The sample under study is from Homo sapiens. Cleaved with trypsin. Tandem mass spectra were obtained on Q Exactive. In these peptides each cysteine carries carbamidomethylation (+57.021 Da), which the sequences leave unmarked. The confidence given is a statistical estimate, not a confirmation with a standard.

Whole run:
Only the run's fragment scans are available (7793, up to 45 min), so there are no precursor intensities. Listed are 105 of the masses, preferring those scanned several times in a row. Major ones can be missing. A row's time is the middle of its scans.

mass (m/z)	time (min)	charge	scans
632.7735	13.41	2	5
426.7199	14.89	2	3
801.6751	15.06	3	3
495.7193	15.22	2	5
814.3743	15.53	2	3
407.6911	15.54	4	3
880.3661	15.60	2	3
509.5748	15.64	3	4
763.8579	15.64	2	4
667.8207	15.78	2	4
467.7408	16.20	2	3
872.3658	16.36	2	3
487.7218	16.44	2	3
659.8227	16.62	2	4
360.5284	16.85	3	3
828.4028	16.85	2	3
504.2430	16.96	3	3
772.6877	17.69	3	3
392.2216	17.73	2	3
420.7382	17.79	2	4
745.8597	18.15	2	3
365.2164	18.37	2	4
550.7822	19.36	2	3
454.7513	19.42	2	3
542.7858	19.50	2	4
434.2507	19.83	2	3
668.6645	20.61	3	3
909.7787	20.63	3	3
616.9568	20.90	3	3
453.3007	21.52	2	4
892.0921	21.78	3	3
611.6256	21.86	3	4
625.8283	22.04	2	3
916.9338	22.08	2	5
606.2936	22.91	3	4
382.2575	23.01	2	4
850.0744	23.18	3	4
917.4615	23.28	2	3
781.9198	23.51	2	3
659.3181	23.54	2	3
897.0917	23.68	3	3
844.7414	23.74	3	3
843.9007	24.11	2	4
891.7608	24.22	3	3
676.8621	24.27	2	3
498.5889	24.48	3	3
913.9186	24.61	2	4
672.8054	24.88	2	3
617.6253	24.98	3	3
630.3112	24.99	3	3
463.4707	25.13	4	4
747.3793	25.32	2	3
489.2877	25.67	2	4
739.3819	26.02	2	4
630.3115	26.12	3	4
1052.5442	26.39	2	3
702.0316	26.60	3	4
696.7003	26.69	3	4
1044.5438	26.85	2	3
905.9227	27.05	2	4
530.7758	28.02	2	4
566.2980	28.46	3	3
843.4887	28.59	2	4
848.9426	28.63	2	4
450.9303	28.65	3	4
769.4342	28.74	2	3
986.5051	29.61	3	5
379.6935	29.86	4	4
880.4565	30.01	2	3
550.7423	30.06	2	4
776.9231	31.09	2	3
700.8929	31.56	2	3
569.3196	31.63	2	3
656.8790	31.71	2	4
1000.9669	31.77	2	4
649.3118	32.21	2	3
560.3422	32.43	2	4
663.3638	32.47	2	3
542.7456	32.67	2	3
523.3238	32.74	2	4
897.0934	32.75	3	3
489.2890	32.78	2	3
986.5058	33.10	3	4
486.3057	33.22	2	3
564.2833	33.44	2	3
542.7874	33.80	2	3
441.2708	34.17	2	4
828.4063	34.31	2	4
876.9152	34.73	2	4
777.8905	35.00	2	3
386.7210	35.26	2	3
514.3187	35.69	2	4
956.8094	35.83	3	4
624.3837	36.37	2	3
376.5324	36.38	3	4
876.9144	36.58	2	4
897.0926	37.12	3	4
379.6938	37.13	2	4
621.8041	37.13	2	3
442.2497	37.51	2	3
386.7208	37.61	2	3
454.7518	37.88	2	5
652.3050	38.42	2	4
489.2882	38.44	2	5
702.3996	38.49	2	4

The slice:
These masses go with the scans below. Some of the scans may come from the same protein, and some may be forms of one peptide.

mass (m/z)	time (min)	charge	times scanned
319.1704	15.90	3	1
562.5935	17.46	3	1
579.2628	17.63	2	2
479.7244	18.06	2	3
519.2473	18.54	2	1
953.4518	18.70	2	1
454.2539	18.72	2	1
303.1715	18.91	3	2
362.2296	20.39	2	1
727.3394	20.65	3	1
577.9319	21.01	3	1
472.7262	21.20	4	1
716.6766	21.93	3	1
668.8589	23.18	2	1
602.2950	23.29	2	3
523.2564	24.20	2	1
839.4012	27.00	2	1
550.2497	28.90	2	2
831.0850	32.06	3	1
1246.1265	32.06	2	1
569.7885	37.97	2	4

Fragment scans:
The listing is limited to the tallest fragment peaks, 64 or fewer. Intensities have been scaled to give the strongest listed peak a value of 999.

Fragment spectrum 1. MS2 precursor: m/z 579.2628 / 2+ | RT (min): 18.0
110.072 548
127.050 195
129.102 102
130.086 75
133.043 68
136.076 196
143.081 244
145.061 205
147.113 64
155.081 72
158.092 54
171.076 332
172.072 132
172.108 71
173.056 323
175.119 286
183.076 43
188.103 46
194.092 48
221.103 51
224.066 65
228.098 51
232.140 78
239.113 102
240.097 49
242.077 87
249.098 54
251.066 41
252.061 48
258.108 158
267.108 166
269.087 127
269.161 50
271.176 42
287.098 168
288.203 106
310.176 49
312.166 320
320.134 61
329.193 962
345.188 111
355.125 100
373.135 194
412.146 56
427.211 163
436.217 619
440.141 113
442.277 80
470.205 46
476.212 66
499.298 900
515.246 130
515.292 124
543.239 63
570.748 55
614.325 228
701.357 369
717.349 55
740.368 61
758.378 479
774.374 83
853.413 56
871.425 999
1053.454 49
Ion assignments: 175.119 y1 +R; 232.140 y2 +G; 329.193 y3 +P; 442.277 y4 +L; 499.298 y5 +G; 614.325 y6 +D; 701.357 y7 +S; 758.378 y8 +G; 871.425 y9 +P(+15.99); 436.217 y9 2+; 173.056 b2 +DG; 287.098 b3 +N; 158.092 y1-NH3; 312.166 y3-NH3; 740.368 y8-H2O; 853.413 y9-H2O; 427.211 y9-H2O 2+; 269.087 b3-H2O; 440.141 b5-NH3; 145.061 a2; 570.748 prec-NH3 2+; 143.081 int P(+15.99)G-CO; 155.081 int PG; 171.076 int P(+15.99)G; 172.072 int GN; 228.098 int NP(+15.99); 240.097 int P(+15.99)GS-H2O; 258.108 int P(+15.99)GS; 373.135 int P(+15.99)GSD; 543.239 int P(+15.99)GSDGL
Rank 1: DGNP(+15.99)GSDGLPGR (confidence 75%)
From: Collagen alpha-1(III) chain (COL3A1, P02461), if the peptide is right

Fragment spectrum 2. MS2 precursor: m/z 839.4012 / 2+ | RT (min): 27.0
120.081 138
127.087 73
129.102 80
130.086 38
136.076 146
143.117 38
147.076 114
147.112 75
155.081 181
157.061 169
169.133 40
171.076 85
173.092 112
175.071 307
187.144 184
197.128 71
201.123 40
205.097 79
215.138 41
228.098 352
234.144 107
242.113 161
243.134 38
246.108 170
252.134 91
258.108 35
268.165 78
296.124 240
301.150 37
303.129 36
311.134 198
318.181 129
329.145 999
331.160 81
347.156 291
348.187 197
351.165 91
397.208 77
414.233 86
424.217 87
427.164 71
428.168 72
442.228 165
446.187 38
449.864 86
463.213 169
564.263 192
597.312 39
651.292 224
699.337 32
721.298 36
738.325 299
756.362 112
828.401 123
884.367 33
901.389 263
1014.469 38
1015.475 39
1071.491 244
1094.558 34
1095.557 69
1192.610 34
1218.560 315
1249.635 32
Ion assignments: 147.112 y1 +K; 234.144 y2 +S; 348.187 y3 +N; 463.213 y4 +D; 564.263 y5 +T; 651.292 y6 +S; 738.325 y7 +S; 901.389 y8 +Y; 1014.469 y9 +L; 1071.491 y10 +G; 1218.560 y11 +F; 175.071 b2 +SS; 246.108 b3 +A; 347.156 b4 +T; 129.102 y1-H2O; 130.086 y1-NH3; 331.160 y3-NH3; 446.187 y4-NH3; 721.298 y7-NH3; 884.367 y8-NH3; 157.061 b2-H2O; 228.098 b3-H2O; 329.145 b4-H2O; 442.228 b5-H2O; 147.076 a2; 155.081 int AT-H2O; 173.092 int AT; 187.144 int TI-CO; 197.128 int TI-H2O; 205.097 int FG; 215.138 int TI; 318.181 int IFG; 120.081 imm(F); 136.076 imm(Y); 1015.475 y9 13C
Rank 1: SSATIFGLYSSTDNSK (confidence 99%)
From: Thrombospondin-4 (THBS4, P35443)

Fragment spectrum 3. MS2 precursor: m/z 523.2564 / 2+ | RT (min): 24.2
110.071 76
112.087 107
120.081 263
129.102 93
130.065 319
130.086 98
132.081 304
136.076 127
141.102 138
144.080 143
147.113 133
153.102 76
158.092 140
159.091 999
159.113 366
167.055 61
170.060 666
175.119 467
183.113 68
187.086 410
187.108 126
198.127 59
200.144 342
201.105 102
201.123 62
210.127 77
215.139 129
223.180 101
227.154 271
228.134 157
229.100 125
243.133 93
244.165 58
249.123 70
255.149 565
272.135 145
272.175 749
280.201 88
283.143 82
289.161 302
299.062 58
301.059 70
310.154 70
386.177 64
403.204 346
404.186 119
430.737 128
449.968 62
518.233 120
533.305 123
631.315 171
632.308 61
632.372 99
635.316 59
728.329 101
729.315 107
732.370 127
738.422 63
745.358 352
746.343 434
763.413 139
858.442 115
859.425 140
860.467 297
Ion assignments: 175.119 y1 +R; 289.161 y2 +N; 403.204 y3 +N; 518.233 y4 +D; 631.315 y5 +L; 746.343 y6 +N(+0.98); 859.425 y7 +I; 158.092 y1-NH3; 272.135 y2-NH3; 386.177 y3-NH3; 728.329 y6-H2O; 729.315 y6-NH3; 272.175 a2; 112.087 imm(R-NH3); 159.091 imm(W)
Rank 1: WIN(+0.98)LDNNR (confidence 99%)
From: Prolargin (PRELP, P51888)

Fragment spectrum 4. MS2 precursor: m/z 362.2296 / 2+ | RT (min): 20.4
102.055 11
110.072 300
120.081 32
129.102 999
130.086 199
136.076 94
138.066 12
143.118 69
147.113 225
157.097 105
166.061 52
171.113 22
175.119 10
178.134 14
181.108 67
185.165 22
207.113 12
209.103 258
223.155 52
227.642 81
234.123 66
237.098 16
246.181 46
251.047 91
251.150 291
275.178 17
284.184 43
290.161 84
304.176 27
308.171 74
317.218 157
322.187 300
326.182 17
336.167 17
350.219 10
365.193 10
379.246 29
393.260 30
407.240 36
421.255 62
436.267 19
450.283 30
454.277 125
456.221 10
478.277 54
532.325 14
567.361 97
Ion assignments: 147.113 y1 +K; 246.181 y2 +V; 317.218 y3 +A; 454.277 y4 +H; 227.642 y4 2+; 567.361 y5 +L; 284.184 y5 2+; 157.097 b2 +GV; 407.240 b4 +LH; 478.277 b5 +A; 130.086 y1-NH3; 436.267 y4-H2O; 129.102 a2; 379.246 a4; 450.283 a5; 143.118 int AV-CO; 171.113 int AV; 181.108 int HA-CO; 209.103 int HA; 223.155 int LH-CO; 251.150 int LH; 308.171 int HAV; 322.187 int LHA; 350.219 int VLH; 421.255 int VLHA; 110.072 imm(H)
Rank 1: GVLHAVK (confidence 99%)
From: Enolase 1 (ENO1, P00924, Saccharomyces cerevisiae), a common contaminant

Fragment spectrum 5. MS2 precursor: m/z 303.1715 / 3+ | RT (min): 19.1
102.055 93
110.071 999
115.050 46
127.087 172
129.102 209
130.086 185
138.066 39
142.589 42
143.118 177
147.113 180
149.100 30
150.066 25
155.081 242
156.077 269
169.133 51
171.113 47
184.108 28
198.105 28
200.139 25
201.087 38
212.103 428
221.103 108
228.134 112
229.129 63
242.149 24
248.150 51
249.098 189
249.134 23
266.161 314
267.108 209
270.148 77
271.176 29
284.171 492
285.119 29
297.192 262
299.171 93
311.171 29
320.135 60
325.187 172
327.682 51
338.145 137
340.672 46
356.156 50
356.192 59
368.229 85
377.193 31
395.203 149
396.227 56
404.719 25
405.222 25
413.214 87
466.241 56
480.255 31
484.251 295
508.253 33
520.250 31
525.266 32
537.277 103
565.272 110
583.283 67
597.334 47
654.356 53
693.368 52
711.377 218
Ion assignments: 147.113 y1 +K; 284.171 y2 +H; 142.589 y2 2+; 413.214 y3 +E; 484.251 y4 +A; 597.334 y5 +L; 299.171 y5 2+; 654.356 y6 +G; 327.682 y6 2+; 711.377 y7 +G; 356.192 y7 2+; 404.719 y8 2+ +P; 270.148 y8 3+; 311.171 b4; 129.102 y1-H2O; 130.086 y1-NH3; 266.161 y2-H2O; 395.203 y3-H2O; 198.105 y3-H2O 2+; 466.241 y4-H2O; 693.368 y7-H2O; 169.133 a2; 115.050 int GG; 127.087 int PG-CO; 143.118 int GL-CO; 155.081 int PG; 171.113 int GL; 201.087 int AE; 212.103 int PGG; 228.134 int GGL; 242.149 int GLA; 249.098 int EH-H2O; 267.108 int EH; 320.135 int AEH-H2O; 325.187 int PGGL; 338.145 int AEH; 525.266 int PGGLAE; 102.055 imm(E); 110.071 imm(H); 405.222 y8 2+ 13C
Rank 1: VPGGLAEHK (confidence 99%)
From: Decorin (DCN, P07585)

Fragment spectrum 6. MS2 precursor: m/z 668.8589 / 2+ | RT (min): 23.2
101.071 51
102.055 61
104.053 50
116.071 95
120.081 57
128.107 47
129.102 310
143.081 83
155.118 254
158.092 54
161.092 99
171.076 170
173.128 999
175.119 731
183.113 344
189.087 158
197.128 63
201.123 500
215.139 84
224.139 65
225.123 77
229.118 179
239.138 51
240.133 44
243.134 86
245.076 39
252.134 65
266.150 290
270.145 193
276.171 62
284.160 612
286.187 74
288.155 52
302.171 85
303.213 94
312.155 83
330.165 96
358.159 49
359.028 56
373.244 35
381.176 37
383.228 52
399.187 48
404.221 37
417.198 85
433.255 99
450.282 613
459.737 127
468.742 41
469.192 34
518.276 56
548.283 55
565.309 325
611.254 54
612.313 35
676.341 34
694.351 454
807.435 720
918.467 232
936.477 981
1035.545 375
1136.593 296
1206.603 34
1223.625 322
Ion assignments: 175.119 y1 +R; 303.213 y2 +K; 450.282 y3 +F; 565.309 y4 +D; 694.351 y5 +E; 807.435 y6 +L; 404.221 y6 2+; 936.477 y7 +E; 468.742 y7 2+; 1035.545 y8 +V; 518.276 y8 2+; 1136.593 y9 +T; 1223.625 y10 +S; 612.313 y10 2+; 201.123 b2 +IS; 302.171 b3 +T; 158.092 y1-NH3; 286.187 y2-NH3; 433.255 y3-NH3; 548.283 y4-NH3; 676.341 y5-H2O; 918.467 y7-H2O; 459.737 y7-H2O 2+; 1206.603 y10-NH3; 183.113 b2-H2O; 284.160 b3-H2O; 383.228 b4-H2O; 173.128 a2; 161.092 int ST-CO; 171.076 int ST-H2O; 189.087 int ST; 215.139 int EL-CO; 225.123 int EL-H2O; 229.118 int VE; 243.134 int EL; 245.076 int ED; 270.145 int STV-H2O; 276.171 int FK; 288.155 int STV; 312.155 int TVE-H2O; 330.165 int TVE; 358.159 int LED; 417.198 int STVE; 102.055 imm(E); 120.081 imm(F)
Rank 1: ISTVELEDFKR (confidence 99%)
From: Asporin (ASPN, Q9BXN1)

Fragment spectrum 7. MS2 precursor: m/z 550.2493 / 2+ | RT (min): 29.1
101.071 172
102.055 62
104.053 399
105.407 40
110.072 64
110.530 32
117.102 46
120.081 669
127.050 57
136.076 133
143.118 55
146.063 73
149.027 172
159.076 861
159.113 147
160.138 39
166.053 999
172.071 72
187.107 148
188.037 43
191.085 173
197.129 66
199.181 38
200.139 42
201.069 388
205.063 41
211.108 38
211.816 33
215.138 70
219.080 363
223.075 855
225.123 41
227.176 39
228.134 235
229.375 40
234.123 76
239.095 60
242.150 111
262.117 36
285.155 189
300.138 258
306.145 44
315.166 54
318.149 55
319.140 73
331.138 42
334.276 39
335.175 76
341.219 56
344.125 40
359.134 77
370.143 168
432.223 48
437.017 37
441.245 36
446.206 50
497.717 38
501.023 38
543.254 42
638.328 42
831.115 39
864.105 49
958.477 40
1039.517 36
Ion assignments: 166.053 y1 +M(+15.99); 223.075 y2 +G; 370.143 y3 +F; 219.080 b2 +MS; 318.149 b3 +V; 446.206 b4 +Q; 102.055 y1-CH4SO; 159.076 y2-CH4SO; 205.063 y2-H2O; 306.145 y3-CH4SO; 201.069 b2-H2O; 300.138 b3-H2O; 191.085 a2; 159.113 int SV-CO; 172.071 int GN; 187.107 int SV; 200.139 int VQ-CO; 228.134 int VQ; 234.123 int NF-CO; 242.150 int QL; 262.117 int NF; 285.155 int LGN; 315.166 int SVQ; 319.140 int GNF; 341.219 int VQL; 432.223 int LGNF; 101.071 imm(Q); 104.053 imm(M); 120.081 imm(F)
Rank 1: MSVQLGNFGM(+15.99) (confidence 99%)
From: Asporin (ASPN, Q9BXN1)

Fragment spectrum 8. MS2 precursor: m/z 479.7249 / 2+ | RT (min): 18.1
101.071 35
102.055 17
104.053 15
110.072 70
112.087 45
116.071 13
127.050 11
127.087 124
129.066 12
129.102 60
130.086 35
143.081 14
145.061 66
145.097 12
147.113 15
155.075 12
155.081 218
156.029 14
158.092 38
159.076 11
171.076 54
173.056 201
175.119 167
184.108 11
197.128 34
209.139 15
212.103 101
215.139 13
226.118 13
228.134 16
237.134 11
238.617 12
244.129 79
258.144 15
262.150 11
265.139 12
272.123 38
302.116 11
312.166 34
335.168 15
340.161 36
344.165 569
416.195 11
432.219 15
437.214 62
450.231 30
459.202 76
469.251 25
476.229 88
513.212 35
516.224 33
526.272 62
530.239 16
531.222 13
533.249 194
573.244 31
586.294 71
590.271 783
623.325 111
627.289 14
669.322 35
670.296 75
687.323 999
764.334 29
Ion assignments: 175.119 y1 +R; 476.229 y4 +PGM(+15.99); 533.249 y5 +G; 590.271 y6 +G; 687.323 y7 +P; 344.165 y7 2+; 173.056 b2 +DG; 272.123 b3 +V; 158.092 y1-NH3; 459.202 y4-NH3; 469.251 y5-CH4SO; 516.224 y5-NH3; 526.272 y6-CH4SO; 573.244 y6-NH3; 623.325 y7-CH4SO; 670.296 y7-NH3; 312.166 y7-CH4SO 2+; 145.061 a2; 244.129 a3; 127.087 int PG-CO; 155.081 int PG; 197.128 int VP; 212.103 int PGG; 302.116 int PGM(+15.99); 513.212 int PGGPGM(+15.99); 104.053 imm(M); 112.087 imm(R-NH3)
Rank 1: DGVPGGPGM(+15.99)R (confidence 95%)
From: Collagen alpha-1(III) chain (COL3A1, P02461)

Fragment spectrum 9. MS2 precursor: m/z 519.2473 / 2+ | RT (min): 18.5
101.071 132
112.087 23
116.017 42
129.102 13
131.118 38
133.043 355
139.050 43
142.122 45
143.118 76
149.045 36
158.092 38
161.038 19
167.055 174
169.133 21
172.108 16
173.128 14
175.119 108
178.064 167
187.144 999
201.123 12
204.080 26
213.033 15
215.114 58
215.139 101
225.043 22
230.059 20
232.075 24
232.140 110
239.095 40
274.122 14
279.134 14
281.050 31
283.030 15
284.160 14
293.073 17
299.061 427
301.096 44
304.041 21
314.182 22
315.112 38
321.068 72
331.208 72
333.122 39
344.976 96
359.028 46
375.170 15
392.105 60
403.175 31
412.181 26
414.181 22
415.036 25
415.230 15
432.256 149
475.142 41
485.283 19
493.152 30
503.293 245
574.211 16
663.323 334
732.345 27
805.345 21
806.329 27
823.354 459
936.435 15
Ion assignments: 175.119 y1 +R; 232.140 y2 +G; 331.208 y3 +V; 432.256 y4 +T; 503.293 y5 +A; 663.323 y6 +C; 823.354 y7 +C; 412.181 y7 2+; 936.435 y8 +L; 215.139 b2 +TL; 375.170 b3 +C; 158.092 y1-NH3; 215.114 y2-NH3; 314.182 y3-NH3; 415.230 y4-NH3; 485.283 y5-H2O; 805.345 y7-H2O; 806.329 y7-NH3; 403.175 y7-H2O 2+; 187.144 a2; 173.128 int TV-CO; 201.123 int TV; 204.080 int CA-CO; 232.075 int CA; 274.122 int LC; 293.073 int CC-CO; 315.112 int CAT-H2O; 321.068 int CC; 333.122 int CAT; 392.105 int CCA; 493.152 int CCAT; 112.087 imm(R-NH3); 133.043 imm(C(cam))
Rank 1: TLCCATVGR (confidence 99%)
From: Fibrillin-1 (FBN1, P35555)

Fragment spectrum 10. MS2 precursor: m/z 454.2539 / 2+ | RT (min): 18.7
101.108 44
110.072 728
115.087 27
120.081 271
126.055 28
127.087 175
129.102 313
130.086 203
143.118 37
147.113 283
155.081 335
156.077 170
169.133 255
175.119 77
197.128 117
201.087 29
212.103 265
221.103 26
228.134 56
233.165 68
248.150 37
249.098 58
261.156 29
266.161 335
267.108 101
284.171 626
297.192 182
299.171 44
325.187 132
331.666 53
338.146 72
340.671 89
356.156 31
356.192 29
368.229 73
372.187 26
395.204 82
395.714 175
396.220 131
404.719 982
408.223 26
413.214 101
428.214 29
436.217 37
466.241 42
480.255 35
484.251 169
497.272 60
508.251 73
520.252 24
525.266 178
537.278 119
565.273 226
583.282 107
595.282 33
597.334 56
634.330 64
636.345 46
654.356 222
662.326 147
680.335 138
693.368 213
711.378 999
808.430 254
Same neutral mass as scan 5, at another charge and at about the same time. The peaks in common include scan 5's y3, y4, y5, y5 2+, y6, y7, y7 2+ and y8 2+.
Ion assignments: 147.113 y1 +K; 284.171 y2 +H; 413.214 y3 +E; 484.251 y4 +A; 597.334 y5 +L; 299.171 y5 2+; 654.356 y6 +G; 711.378 y7 +G; 356.192 y7 2+; 808.430 y8 +P; 404.719 y8 2+; 197.128 b2 +VP; 129.102 y1-H2O; 130.086 y1-NH3; 266.161 y2-H2O; 395.204 y3-H2O; 466.241 y4-H2O; 636.345 y6-H2O; 693.368 y7-H2O; 395.714 y8-H2O 2+; 169.133 a2; 127.087 int PG-CO; 155.081 int PG; 201.087 int AE; 212.103 int PGG; 228.134 int GGL; 249.098 int EH-H2O; 267.108 int EH; 325.187 int PGGL; 338.146 int AEH; 525.266 int PGGLAE; 101.108 imm(K); 110.072 imm(H)
Rank 1: VPGGLAEHK (confidence 99%)
From: Decorin (DCN, P07585)

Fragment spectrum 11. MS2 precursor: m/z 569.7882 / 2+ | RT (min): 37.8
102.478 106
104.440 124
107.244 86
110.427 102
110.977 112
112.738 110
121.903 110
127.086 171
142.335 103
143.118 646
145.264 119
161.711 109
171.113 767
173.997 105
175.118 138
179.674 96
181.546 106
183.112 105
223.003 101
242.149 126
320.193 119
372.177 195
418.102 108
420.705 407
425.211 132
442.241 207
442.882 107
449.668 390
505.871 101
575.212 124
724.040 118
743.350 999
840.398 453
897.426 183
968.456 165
Ion assignments: 175.118 y1 +R; 442.241 y4 +P(+15.99)GP; 743.350 y7 +P(+15.99)GM; 372.177 y7 2+; 840.398 y8 +P; 420.705 y8 2+; 897.426 y9 +G; 968.456 y10 +A; 171.113 b2 +GL; 242.149 b3 +A; 425.211 y4-NH3; 143.118 a2
Rank 1: GLAGPP(+15.99)GMP(+15.99)GPR (confidence 65%); alternatively GLAGPPGM(+15.99)P(+15.99)GPR (confidence 5%)
Same sequence; the site is what is uncertain.
From: Collagen alpha-1(III) chain (COL3A1, P02461), if the peptide is right

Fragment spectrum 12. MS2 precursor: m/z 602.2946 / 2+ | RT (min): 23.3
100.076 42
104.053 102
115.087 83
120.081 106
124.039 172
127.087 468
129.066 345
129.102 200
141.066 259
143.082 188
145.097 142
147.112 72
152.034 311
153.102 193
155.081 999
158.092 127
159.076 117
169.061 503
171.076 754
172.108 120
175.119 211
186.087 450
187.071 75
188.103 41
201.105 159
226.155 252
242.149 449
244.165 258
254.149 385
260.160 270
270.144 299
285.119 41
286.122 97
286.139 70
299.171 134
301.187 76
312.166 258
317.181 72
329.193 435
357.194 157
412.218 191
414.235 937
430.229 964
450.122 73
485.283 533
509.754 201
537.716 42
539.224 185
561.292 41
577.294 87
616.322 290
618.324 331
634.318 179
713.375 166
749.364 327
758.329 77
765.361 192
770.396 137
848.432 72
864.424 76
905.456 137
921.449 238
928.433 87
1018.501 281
Ion assignments: 147.112 y1 +K; 244.165 y2 +P; 301.187 y3 +G; 414.235 y4 +P(+15.99); 618.324 y6 +GF; 749.364 y7 +M; 848.432 y8 +V; 905.456 y9 +G; 1018.501 y10 +P(+15.99); 509.754 y10 2+; 186.087 b2 +GQ; 129.102 y1-H2O; 226.155 y2-H2O; 169.061 b2-NH3; 158.092 a2; 270.144 int P(+15.99)GV; 104.053 imm(M); 120.081 imm(F)
Rank 1: GQP(+15.99)GVMGFP(+15.99)GPK (confidence 50%); alternatively GQPGVMGFP(+15.99)GP(+15.99)K (confidence 20%)
Same sequence; the site is what is uncertain.
From: Collagen alpha-1(III) chain (COL3A1, P02461) (or a close relative), if the peptide is right

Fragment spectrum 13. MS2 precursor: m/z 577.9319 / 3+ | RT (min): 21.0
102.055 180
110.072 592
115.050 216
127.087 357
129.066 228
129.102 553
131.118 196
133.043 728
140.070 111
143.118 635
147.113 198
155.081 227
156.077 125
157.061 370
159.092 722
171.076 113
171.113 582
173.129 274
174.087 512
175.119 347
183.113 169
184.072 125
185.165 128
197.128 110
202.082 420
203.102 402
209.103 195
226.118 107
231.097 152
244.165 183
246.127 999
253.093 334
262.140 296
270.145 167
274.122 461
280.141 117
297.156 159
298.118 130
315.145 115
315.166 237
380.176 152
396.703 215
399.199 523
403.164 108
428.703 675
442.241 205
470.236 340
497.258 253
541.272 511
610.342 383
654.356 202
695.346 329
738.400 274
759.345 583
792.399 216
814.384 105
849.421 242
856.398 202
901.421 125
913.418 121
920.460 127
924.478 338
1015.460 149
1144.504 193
Ion assignments: 147.113 y1 +K; 262.140 y2 +D; 399.199 y3 +H; 470.236 y4 +A; 541.272 y5 +A; 654.356 y6 +I; 814.384 y7 +C; 901.421 y8 +S; 1015.460 y9 +N; 1144.504 y10 +E; 202.082 b2 +NS; 315.166 b3 +L; 129.102 y1-H2O; 184.072 b2-H2O; 297.156 b3-H2O; 174.087 a2; 280.141 int AAH; 403.164 int CIE; 102.055 imm(E); 110.072 imm(H); 133.043 imm(C(cam))
Rank 1: NSLCIENSCIAAHDK (confidence 99%)
From: Transforming growth factor-beta-induced protein ig-h3 (TGFBI, Q15582)

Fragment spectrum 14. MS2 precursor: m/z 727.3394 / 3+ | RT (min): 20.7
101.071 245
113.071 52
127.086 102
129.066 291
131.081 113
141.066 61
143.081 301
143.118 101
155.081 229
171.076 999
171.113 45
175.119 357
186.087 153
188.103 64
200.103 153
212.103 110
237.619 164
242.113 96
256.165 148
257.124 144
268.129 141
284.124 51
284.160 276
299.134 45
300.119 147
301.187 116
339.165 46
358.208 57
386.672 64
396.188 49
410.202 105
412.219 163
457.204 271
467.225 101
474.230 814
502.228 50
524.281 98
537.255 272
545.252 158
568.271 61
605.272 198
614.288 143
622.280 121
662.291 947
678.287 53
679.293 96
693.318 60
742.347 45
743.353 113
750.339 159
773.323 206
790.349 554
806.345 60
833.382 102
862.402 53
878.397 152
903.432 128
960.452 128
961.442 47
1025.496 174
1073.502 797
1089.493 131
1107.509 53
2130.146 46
Ion assignments: 175.119 y1 +R; 474.230 y4 +P(+15.99)GE; 237.619 y4 2+; 605.272 y5 +M; 662.291 y6 +G; 790.349 y7 +Q; 903.432 y8 +L; 960.452 y9 +G; 1073.502 y10 +P(+15.99); 537.255 y10 2+; 129.066 b2 +GA; 200.103 b3 +A; 257.124 b4 +G; 467.225 b6 +PP(+15.99); 750.339 b9 +GP(+15.99)P(+15.99); 878.397 b11 +GA; 1107.509 b14 +AGT; 457.204 y4-NH3; 773.323 y7-NH3; 386.672 y7-H2O 2+; 1089.493 b14-H2O; 101.071 a2; 127.086 int GP-CO; 143.081 int AA; 143.118 int GL-CO; 155.081 int GP; 171.076 int P(+15.99)G; 171.113 int GL; 186.087 int QG; 242.113 int P(+15.99)GA; 268.129 int GPP(+15.99); 284.124 int P(+15.99)GP(+15.99); 284.160 int P(+15.99)GL; 300.119 int P(+15.99)GE; 339.165 int AGPP(+15.99); 412.219 int P(+15.99)GLQ
Rank 1: GAAGPP(+15.99)GP(+15.99)P(+15.99)GAAGTP(+15.99)GLQGMP(+15.99)GER (confidence 50%); alternatively GAAGP(+15.99)P(+15.99)GPP(+15.99)GAAGTP(+15.99)GLQGMP(+15.99)GER (confidence 20%)
Same sequence; the site is what is uncertain.
From: Collagen alpha-1(III) chain (COL3A1, P02461), if the peptide is right

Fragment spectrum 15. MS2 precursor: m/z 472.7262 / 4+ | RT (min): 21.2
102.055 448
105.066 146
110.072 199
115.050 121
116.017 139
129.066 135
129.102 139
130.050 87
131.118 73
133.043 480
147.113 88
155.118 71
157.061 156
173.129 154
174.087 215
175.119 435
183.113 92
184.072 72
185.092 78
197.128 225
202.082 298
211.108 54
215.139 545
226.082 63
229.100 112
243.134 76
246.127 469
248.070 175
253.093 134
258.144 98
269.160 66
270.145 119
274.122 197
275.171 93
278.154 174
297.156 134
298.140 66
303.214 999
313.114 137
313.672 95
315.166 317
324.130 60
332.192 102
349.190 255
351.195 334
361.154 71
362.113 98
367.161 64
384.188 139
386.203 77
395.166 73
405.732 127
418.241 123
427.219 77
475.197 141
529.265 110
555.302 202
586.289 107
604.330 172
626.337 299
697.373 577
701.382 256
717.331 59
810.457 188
Compared with scan 13, the neutral mass is about 156.10 Da heavier. The peaks in common include scan 13's b2 and b3. Moved by the same mass: that scan's y1 to 303.214 (y2 here), y2 to 418.241 (y3 here), y3 to 555.302 (y4 here), y4 to 626.337 (y5 here), y5 to 697.373 (y6 here).
Ion assignments: 175.119 y1 +R; 303.214 y2 +K; 418.241 y3 +D; 555.302 y4 +H; 278.154 y4 2+; 626.337 y5 +A; 313.672 y5 2+; 697.373 y6 +A; 349.190 y6 2+; 810.457 y7 +I; 405.732 y7 2+; 529.265 y9 2+ +SC; 586.289 y10 2+ +N; 202.082 b2 +NS; 315.166 b3 +L; 475.197 b4 +C; 717.331 b6 +IE; 184.072 b2-H2O; 297.156 b3-H2O; 298.140 b3-NH3; 174.087 a2; 215.139 int IE-CO; 243.134 int IE; 246.127 int LC-CO; 248.070 int SC; 253.093 int HD; 274.122 int LC; 324.130 int AHD; 361.154 int SLC; 362.113 int NSC; 395.166 int AAHD; 102.055 imm(E); 110.072 imm(H); 133.043 imm(C(cam))
Rank 1: NSLCIENSCIAAHDKR (confidence 99%)
From: Transforming growth factor-beta-induced protein ig-h3 (TGFBI, Q15582)

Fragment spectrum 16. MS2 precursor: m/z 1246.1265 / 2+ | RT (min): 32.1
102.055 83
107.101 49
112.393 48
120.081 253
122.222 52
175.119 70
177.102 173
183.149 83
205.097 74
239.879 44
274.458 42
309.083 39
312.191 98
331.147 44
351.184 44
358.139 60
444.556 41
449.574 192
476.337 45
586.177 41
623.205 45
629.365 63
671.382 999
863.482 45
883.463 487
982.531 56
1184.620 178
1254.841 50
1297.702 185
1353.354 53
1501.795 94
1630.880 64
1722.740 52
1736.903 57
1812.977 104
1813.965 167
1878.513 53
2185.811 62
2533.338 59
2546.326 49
Ion assignments: 175.119 y1 +R; 671.382 y6; 883.463 y8 +PD; 982.531 y9 +V; 1184.620 y11 +TT; 1297.702 y12 +L; 1501.795 y14 +GF; 1812.977 y17 +PLT; 205.097 b2 +GF; 177.102 a2; 312.191 int PLT; 629.365 int PLTGFL; 102.055 imm(E); 120.081 imm(F)
Rank 1: GFEESEPLTGFLTTVPDGPTQLR (confidence 90%)
From: Tenascin-X (TNXB, P22105)

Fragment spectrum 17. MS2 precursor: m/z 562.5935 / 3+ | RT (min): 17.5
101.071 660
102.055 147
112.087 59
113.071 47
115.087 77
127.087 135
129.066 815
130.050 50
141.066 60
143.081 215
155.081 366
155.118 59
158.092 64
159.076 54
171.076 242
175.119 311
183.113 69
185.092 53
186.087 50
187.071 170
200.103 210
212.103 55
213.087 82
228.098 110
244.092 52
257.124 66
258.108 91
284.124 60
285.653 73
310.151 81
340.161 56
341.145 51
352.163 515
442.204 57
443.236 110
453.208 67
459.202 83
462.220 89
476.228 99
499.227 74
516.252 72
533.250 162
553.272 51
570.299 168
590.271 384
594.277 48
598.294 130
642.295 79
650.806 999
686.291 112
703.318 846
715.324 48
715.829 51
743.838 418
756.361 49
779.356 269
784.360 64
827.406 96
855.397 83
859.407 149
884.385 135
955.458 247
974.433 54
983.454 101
Compared with scan 8, this peptide measures about 727.32 Da heavier. Shared peaks include that scan's y1, y4, y5 and y6.
Ion assignments: 175.119 y1 +R; 476.228 y4 +P(+15.99)GM; 533.250 y5 +G; 590.271 y6 +G; 703.318 y7 +P(+15.99); 352.163 y7 2+; 859.407 y9 +GV; 974.433 y10 +D; 594.277 y12 2+ +GR; 650.806 y13 2+ +P(+15.99); 715.324 y14 2+ +E; 743.838 y15 2+ +G; 779.356 y16 2+ +A; 129.066 b2 +GA; 200.103 b3 +A; 257.124 b4 +G; 884.385 b10; 983.454 b11 +V; 158.092 y1-NH3; 459.202 y4-NH3; 686.291 y7-NH3; 642.295 y13-NH3 2+; 101.071 a2; 955.458 a11; 115.087 int AA-CO; 143.081 int AA; 159.076 int GE-CO; 171.076 int P(+15.99)G; 187.071 int GE; 228.098 int P(+15.99)GG; 258.108 int AGE; 341.145 int P(+15.99)GGP(+15.99); 442.204 int P(+15.99)GRD; 499.227 int P(+15.99)GRDG; 598.294 int P(+15.99)GRDGV; 102.055 imm(E); 112.087 imm(R-NH3); 715.829 y14 2+ 13C
Rank 1: GAAGEP(+15.99)GRDGVP(+15.99)GGP(+15.99)GMR (confidence 70%)
From: Collagen alpha-1(III) chain (COL3A1, P02461), if the peptide is right

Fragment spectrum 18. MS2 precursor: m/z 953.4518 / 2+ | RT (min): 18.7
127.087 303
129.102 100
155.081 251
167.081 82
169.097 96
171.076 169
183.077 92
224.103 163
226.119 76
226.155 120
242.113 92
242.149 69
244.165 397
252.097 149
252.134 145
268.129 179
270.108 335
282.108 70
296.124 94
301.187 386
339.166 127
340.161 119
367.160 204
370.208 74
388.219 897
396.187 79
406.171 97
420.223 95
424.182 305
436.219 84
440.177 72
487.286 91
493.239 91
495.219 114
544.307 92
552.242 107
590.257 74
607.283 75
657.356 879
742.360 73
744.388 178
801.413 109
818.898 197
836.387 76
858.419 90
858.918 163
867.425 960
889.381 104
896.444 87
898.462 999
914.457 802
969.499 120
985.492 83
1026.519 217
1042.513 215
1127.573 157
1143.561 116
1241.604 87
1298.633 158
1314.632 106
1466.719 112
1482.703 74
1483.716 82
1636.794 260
Ion assignments: 244.165 y2 +PK; 301.187 y3 +G; 388.219 y4 +S; 487.286 y5 +V; 544.307 y6 +G; 657.356 y7 +P(+15.99); 744.388 y8 +S; 801.413 y9 +G; 898.462 y10 +P; 969.499 y11 +A; 1026.519 y12 +G; 1127.573 y13 +T; 1241.604 y14 +N; 1298.633 y15 +G; 1482.703 y17 +P(+15.99)A; 1636.794 y19 +PG; 818.898 y19 2+; 867.425 y20 2+ +P; 270.108 b3 +DGP; 367.160 b4 +P; 424.182 b5 +G; 129.102 y1-H2O; 226.155 y2-H2O; 370.208 y4-H2O; 858.419 y20-H2O 2+; 858.918 y20-NH3 2+; 252.097 b3-H2O; 406.171 b5-H2O; 590.257 b7-H2O; 242.113 a3; 339.166 a4; 396.187 a5; 127.087 int GP-CO; 155.081 int GP; 169.097 int AP; 171.076 int GP(+15.99); 226.119 int GAP; 252.134 int GPP; 268.129 int PGP(+15.99); 436.219 int PPGP(+15.99)A; 493.239 int PPGP(+15.99)AG; 1483.716 y17 13C
Rank 1: DGPPGP(+15.99)AGNTGAPGSP(+15.99)GVSGPK (confidence 40%); alternatively DGPP(+15.99)GPAGNTGAPGSP(+15.99)GVSGPK (confidence 30%); alternatively DGPPGPAGNTGAP(+15.99)GSP(+15.99)GVSGPK (confidence 5%)
Same sequence; the site is what is uncertain.
From: Collagen alpha-1(III) chain (COL3A1, P02461), if the peptide is right

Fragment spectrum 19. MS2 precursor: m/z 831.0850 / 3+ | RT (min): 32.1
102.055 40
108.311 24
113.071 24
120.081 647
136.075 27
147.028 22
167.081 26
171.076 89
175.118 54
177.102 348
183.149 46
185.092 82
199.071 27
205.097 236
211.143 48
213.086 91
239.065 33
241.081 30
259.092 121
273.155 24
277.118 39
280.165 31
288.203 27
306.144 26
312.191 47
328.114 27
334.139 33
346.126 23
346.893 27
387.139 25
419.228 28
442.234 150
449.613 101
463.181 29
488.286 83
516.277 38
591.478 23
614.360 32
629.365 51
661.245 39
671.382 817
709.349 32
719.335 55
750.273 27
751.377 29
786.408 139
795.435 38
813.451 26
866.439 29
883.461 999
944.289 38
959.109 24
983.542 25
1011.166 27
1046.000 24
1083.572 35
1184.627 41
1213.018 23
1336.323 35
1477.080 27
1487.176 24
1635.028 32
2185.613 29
Same neutral mass as scan 16, in a different charge state and at about the same time. Shared peaks include scan 16's b2, y1, y6, y8 and y11.
Ion assignments: 175.118 y1 +R; 288.203 y2 +L; 614.360 y5 +PTQ; 671.382 y6 +G; 786.408 y7 +D; 883.461 y8 +P; 442.234 y8 2+; 1083.572 y10 +TV; 1184.627 y11 +T; 205.097 b2 +GF; 334.139 b3 +E; 463.181 b4 +E; 866.439 y8-NH3; 661.245 b6-H2O; 177.102 a2; 306.144 a3; 183.149 int PL-CO; 185.092 int PD-CO; 211.143 int PL; 213.086 int PD; 241.081 int EE-H2O; 259.092 int EE; 277.118 int FE; 312.191 int PLT; 328.114 int EES-H2O; 346.126 int EES; 419.228 int LTGF; 516.277 int PLTGF; 629.365 int PLTGFL; 102.055 imm(E); 120.081 imm(F)
Rank 1: GFEESEPLTGFLTTVPDGPTQLR (confidence 99%)
From: Tenascin-X (TNXB, P22105)

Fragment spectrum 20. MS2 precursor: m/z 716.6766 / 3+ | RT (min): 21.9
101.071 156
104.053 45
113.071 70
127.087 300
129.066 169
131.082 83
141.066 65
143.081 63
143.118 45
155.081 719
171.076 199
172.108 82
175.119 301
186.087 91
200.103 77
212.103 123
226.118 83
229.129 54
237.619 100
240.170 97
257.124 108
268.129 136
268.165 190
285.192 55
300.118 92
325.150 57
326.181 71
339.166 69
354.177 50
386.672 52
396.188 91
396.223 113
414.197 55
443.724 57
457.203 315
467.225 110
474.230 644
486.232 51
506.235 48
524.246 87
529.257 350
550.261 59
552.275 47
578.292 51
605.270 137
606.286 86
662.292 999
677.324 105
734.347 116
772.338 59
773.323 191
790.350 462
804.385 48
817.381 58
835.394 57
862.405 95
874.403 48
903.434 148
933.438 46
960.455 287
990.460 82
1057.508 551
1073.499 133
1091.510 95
Ion assignments: 175.119 y1 +R; 474.230 y4 +P(+15.99)GE; 237.619 y4 2+; 605.270 y5 +M; 662.292 y6 +G; 790.350 y7 +Q; 903.434 y8 +L; 960.455 y9 +G; 1057.508 y10 +P; 529.257 y10 2+; 129.066 b2 +GA; 200.103 b3 +A; 257.124 b4 +G; 354.177 b5 +P; 467.225 b6 +P(+15.99); 524.246 b7 +G; 734.347 b9 +PP(+15.99); 862.405 b11 +GA; 933.438 b12 +A; 990.460 b13 +G; 1091.510 b14 +T; 457.203 y4-NH3; 772.338 y7-H2O; 773.323 y7-NH3; 386.672 y7-H2O 2+; 506.235 b7-H2O; 1073.499 b14-H2O; 101.071 a2; 172.108 a3; 229.129 a4; 326.181 a5; 127.087 int GP-CO; 143.081 int AA; 155.081 int GP; 171.076 int P(+15.99)G; 186.087 int QG; 226.118 int AGP; 268.129 int GPP(+15.99); 268.165 int PGL; 300.118 int P(+15.99)GE; 325.150 int GPP(+15.99)G; 339.166 int AGPP(+15.99); 396.223 int PGLQ; 104.053 imm(M)
Rank 1: GAAGPP(+15.99)GPP(+15.99)GAAGTPGLQGMP(+15.99)GER (confidence 65%)
From: Collagen alpha-1(III) chain (COL3A1, P02461), if the peptide is right

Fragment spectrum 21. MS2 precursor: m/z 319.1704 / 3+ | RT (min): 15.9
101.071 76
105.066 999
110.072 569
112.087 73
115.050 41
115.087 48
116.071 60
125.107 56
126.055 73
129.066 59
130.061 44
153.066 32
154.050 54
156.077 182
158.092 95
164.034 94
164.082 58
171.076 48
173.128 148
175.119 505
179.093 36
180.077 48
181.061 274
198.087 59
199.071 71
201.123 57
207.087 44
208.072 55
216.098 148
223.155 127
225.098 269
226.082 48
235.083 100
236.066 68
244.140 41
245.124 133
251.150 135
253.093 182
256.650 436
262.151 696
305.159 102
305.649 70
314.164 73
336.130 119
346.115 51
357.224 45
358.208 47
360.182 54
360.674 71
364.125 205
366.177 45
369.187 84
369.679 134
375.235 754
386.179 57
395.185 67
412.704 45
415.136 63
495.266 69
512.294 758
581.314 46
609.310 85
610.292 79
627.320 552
Ion assignments: 175.119 y1 +R; 262.151 y2 +S; 375.235 y3 +I; 512.294 y4 +H; 256.650 y4 2+; 627.320 y5 +N(+0.98); 314.164 y5 2+; 201.123 b2 +LS; 158.092 y1-NH3; 244.140 y2-H2O; 245.124 y2-NH3; 357.224 y3-H2O; 358.208 y3-NH3; 495.266 y4-NH3; 609.310 y5-H2O; 610.292 y5-NH3; 305.159 y5-H2O 2+; 305.649 y5-NH3 2+; 369.187 y6-H2O 2+; 369.679 y6-NH3 2+; 412.704 y7-H2O 2+; 173.128 a2; 198.087 int SQ-H2O; 216.098 int SQ; 223.155 int HI-CO; 225.098 int N(+0.98)H-CO; 251.150 int HI; 253.093 int N(+0.98)H; 366.177 int N(+0.98)HI; 101.071 imm(Q); 110.072 imm(H); 112.087 imm(R-NH3)
Rank 1: LSQN(+0.98)HISR (confidence 99%)
From: Prolargin (PRELP, P51888)

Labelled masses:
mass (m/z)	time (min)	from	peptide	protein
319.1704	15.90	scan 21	LSQN(+0.98)HISR	PRELP
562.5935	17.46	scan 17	GAAGEP(+15.99)GRDGVP(+15.99)GGP(+15.99)GMR (uncertain)	COL3A1, if the peptide is right
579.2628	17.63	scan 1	DGNP(+15.99)GSDGLPGR (uncertain)	COL3A1, if the peptide is right
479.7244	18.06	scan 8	DGVPGGPGM(+15.99)R	COL3A1
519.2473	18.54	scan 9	TLCCATVGR	FBN1
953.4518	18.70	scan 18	DGPPGP(+15.99)AGNTGAPGSP(+15.99)GVSGPK (only a guess)	COL3A1, if the peptide is right
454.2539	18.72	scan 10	VPGGLAEHK	DCN
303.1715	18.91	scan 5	VPGGLAEHK	DCN
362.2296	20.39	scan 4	GVLHAVK	ENO1 of Saccharomyces cerevisiae, a contaminant
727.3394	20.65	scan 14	GAAGPP(+15.99)GP(+15.99)P(+15.99)GAAGTP(+15.99)GLQGMP(+15.99)GER (only a guess)	COL3A1, if the peptide is right
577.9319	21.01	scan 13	NSLCIENSCIAAHDK	TGFBI
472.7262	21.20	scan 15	NSLCIENSCIAAHDKR	TGFBI
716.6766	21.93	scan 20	GAAGPP(+15.99)GPP(+15.99)GAAGTPGLQGMP(+15.99)GER (uncertain)	COL3A1, if the peptide is right
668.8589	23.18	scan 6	ISTVELEDFKR	ASPN
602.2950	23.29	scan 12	GQP(+15.99)GVMGFP(+15.99)GPK (only a guess)	COL3A1 (or a close relative), if the peptide is right
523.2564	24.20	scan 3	WIN(+0.98)LDNNR	PRELP
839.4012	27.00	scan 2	SSATIFGLYSSTDNSK	THBS4
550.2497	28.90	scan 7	MSVQLGNFGM(+15.99)	ASPN
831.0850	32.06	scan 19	GFEESEPLTGFLTTVPDGPTQLR	TNXB
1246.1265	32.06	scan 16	GFEESEPLTGFLTTVPDGPTQLR	TNXB
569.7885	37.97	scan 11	GLAGPP(+15.99)GMP(+15.99)GPR (uncertain)	COL3A1, if the peptide is right

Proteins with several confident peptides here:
- Scans 3 and 21: 2 peptides of Prolargin (PRELP, P51888). These scans cover residues 130-137 and 178-185 of its 382 residues.
- Scans 6 and 7: 2 peptides of Asporin (ASPN, Q9BXN1). These scans cover residues 253-263 and 371-380 of its 380 residues.
- Scans 13 and 15: 2 peptides of Transforming growth factor-beta-induced protein ig-h3 (TGFBI, Q15582). These scans cover residues 470-485 of its 683 residues.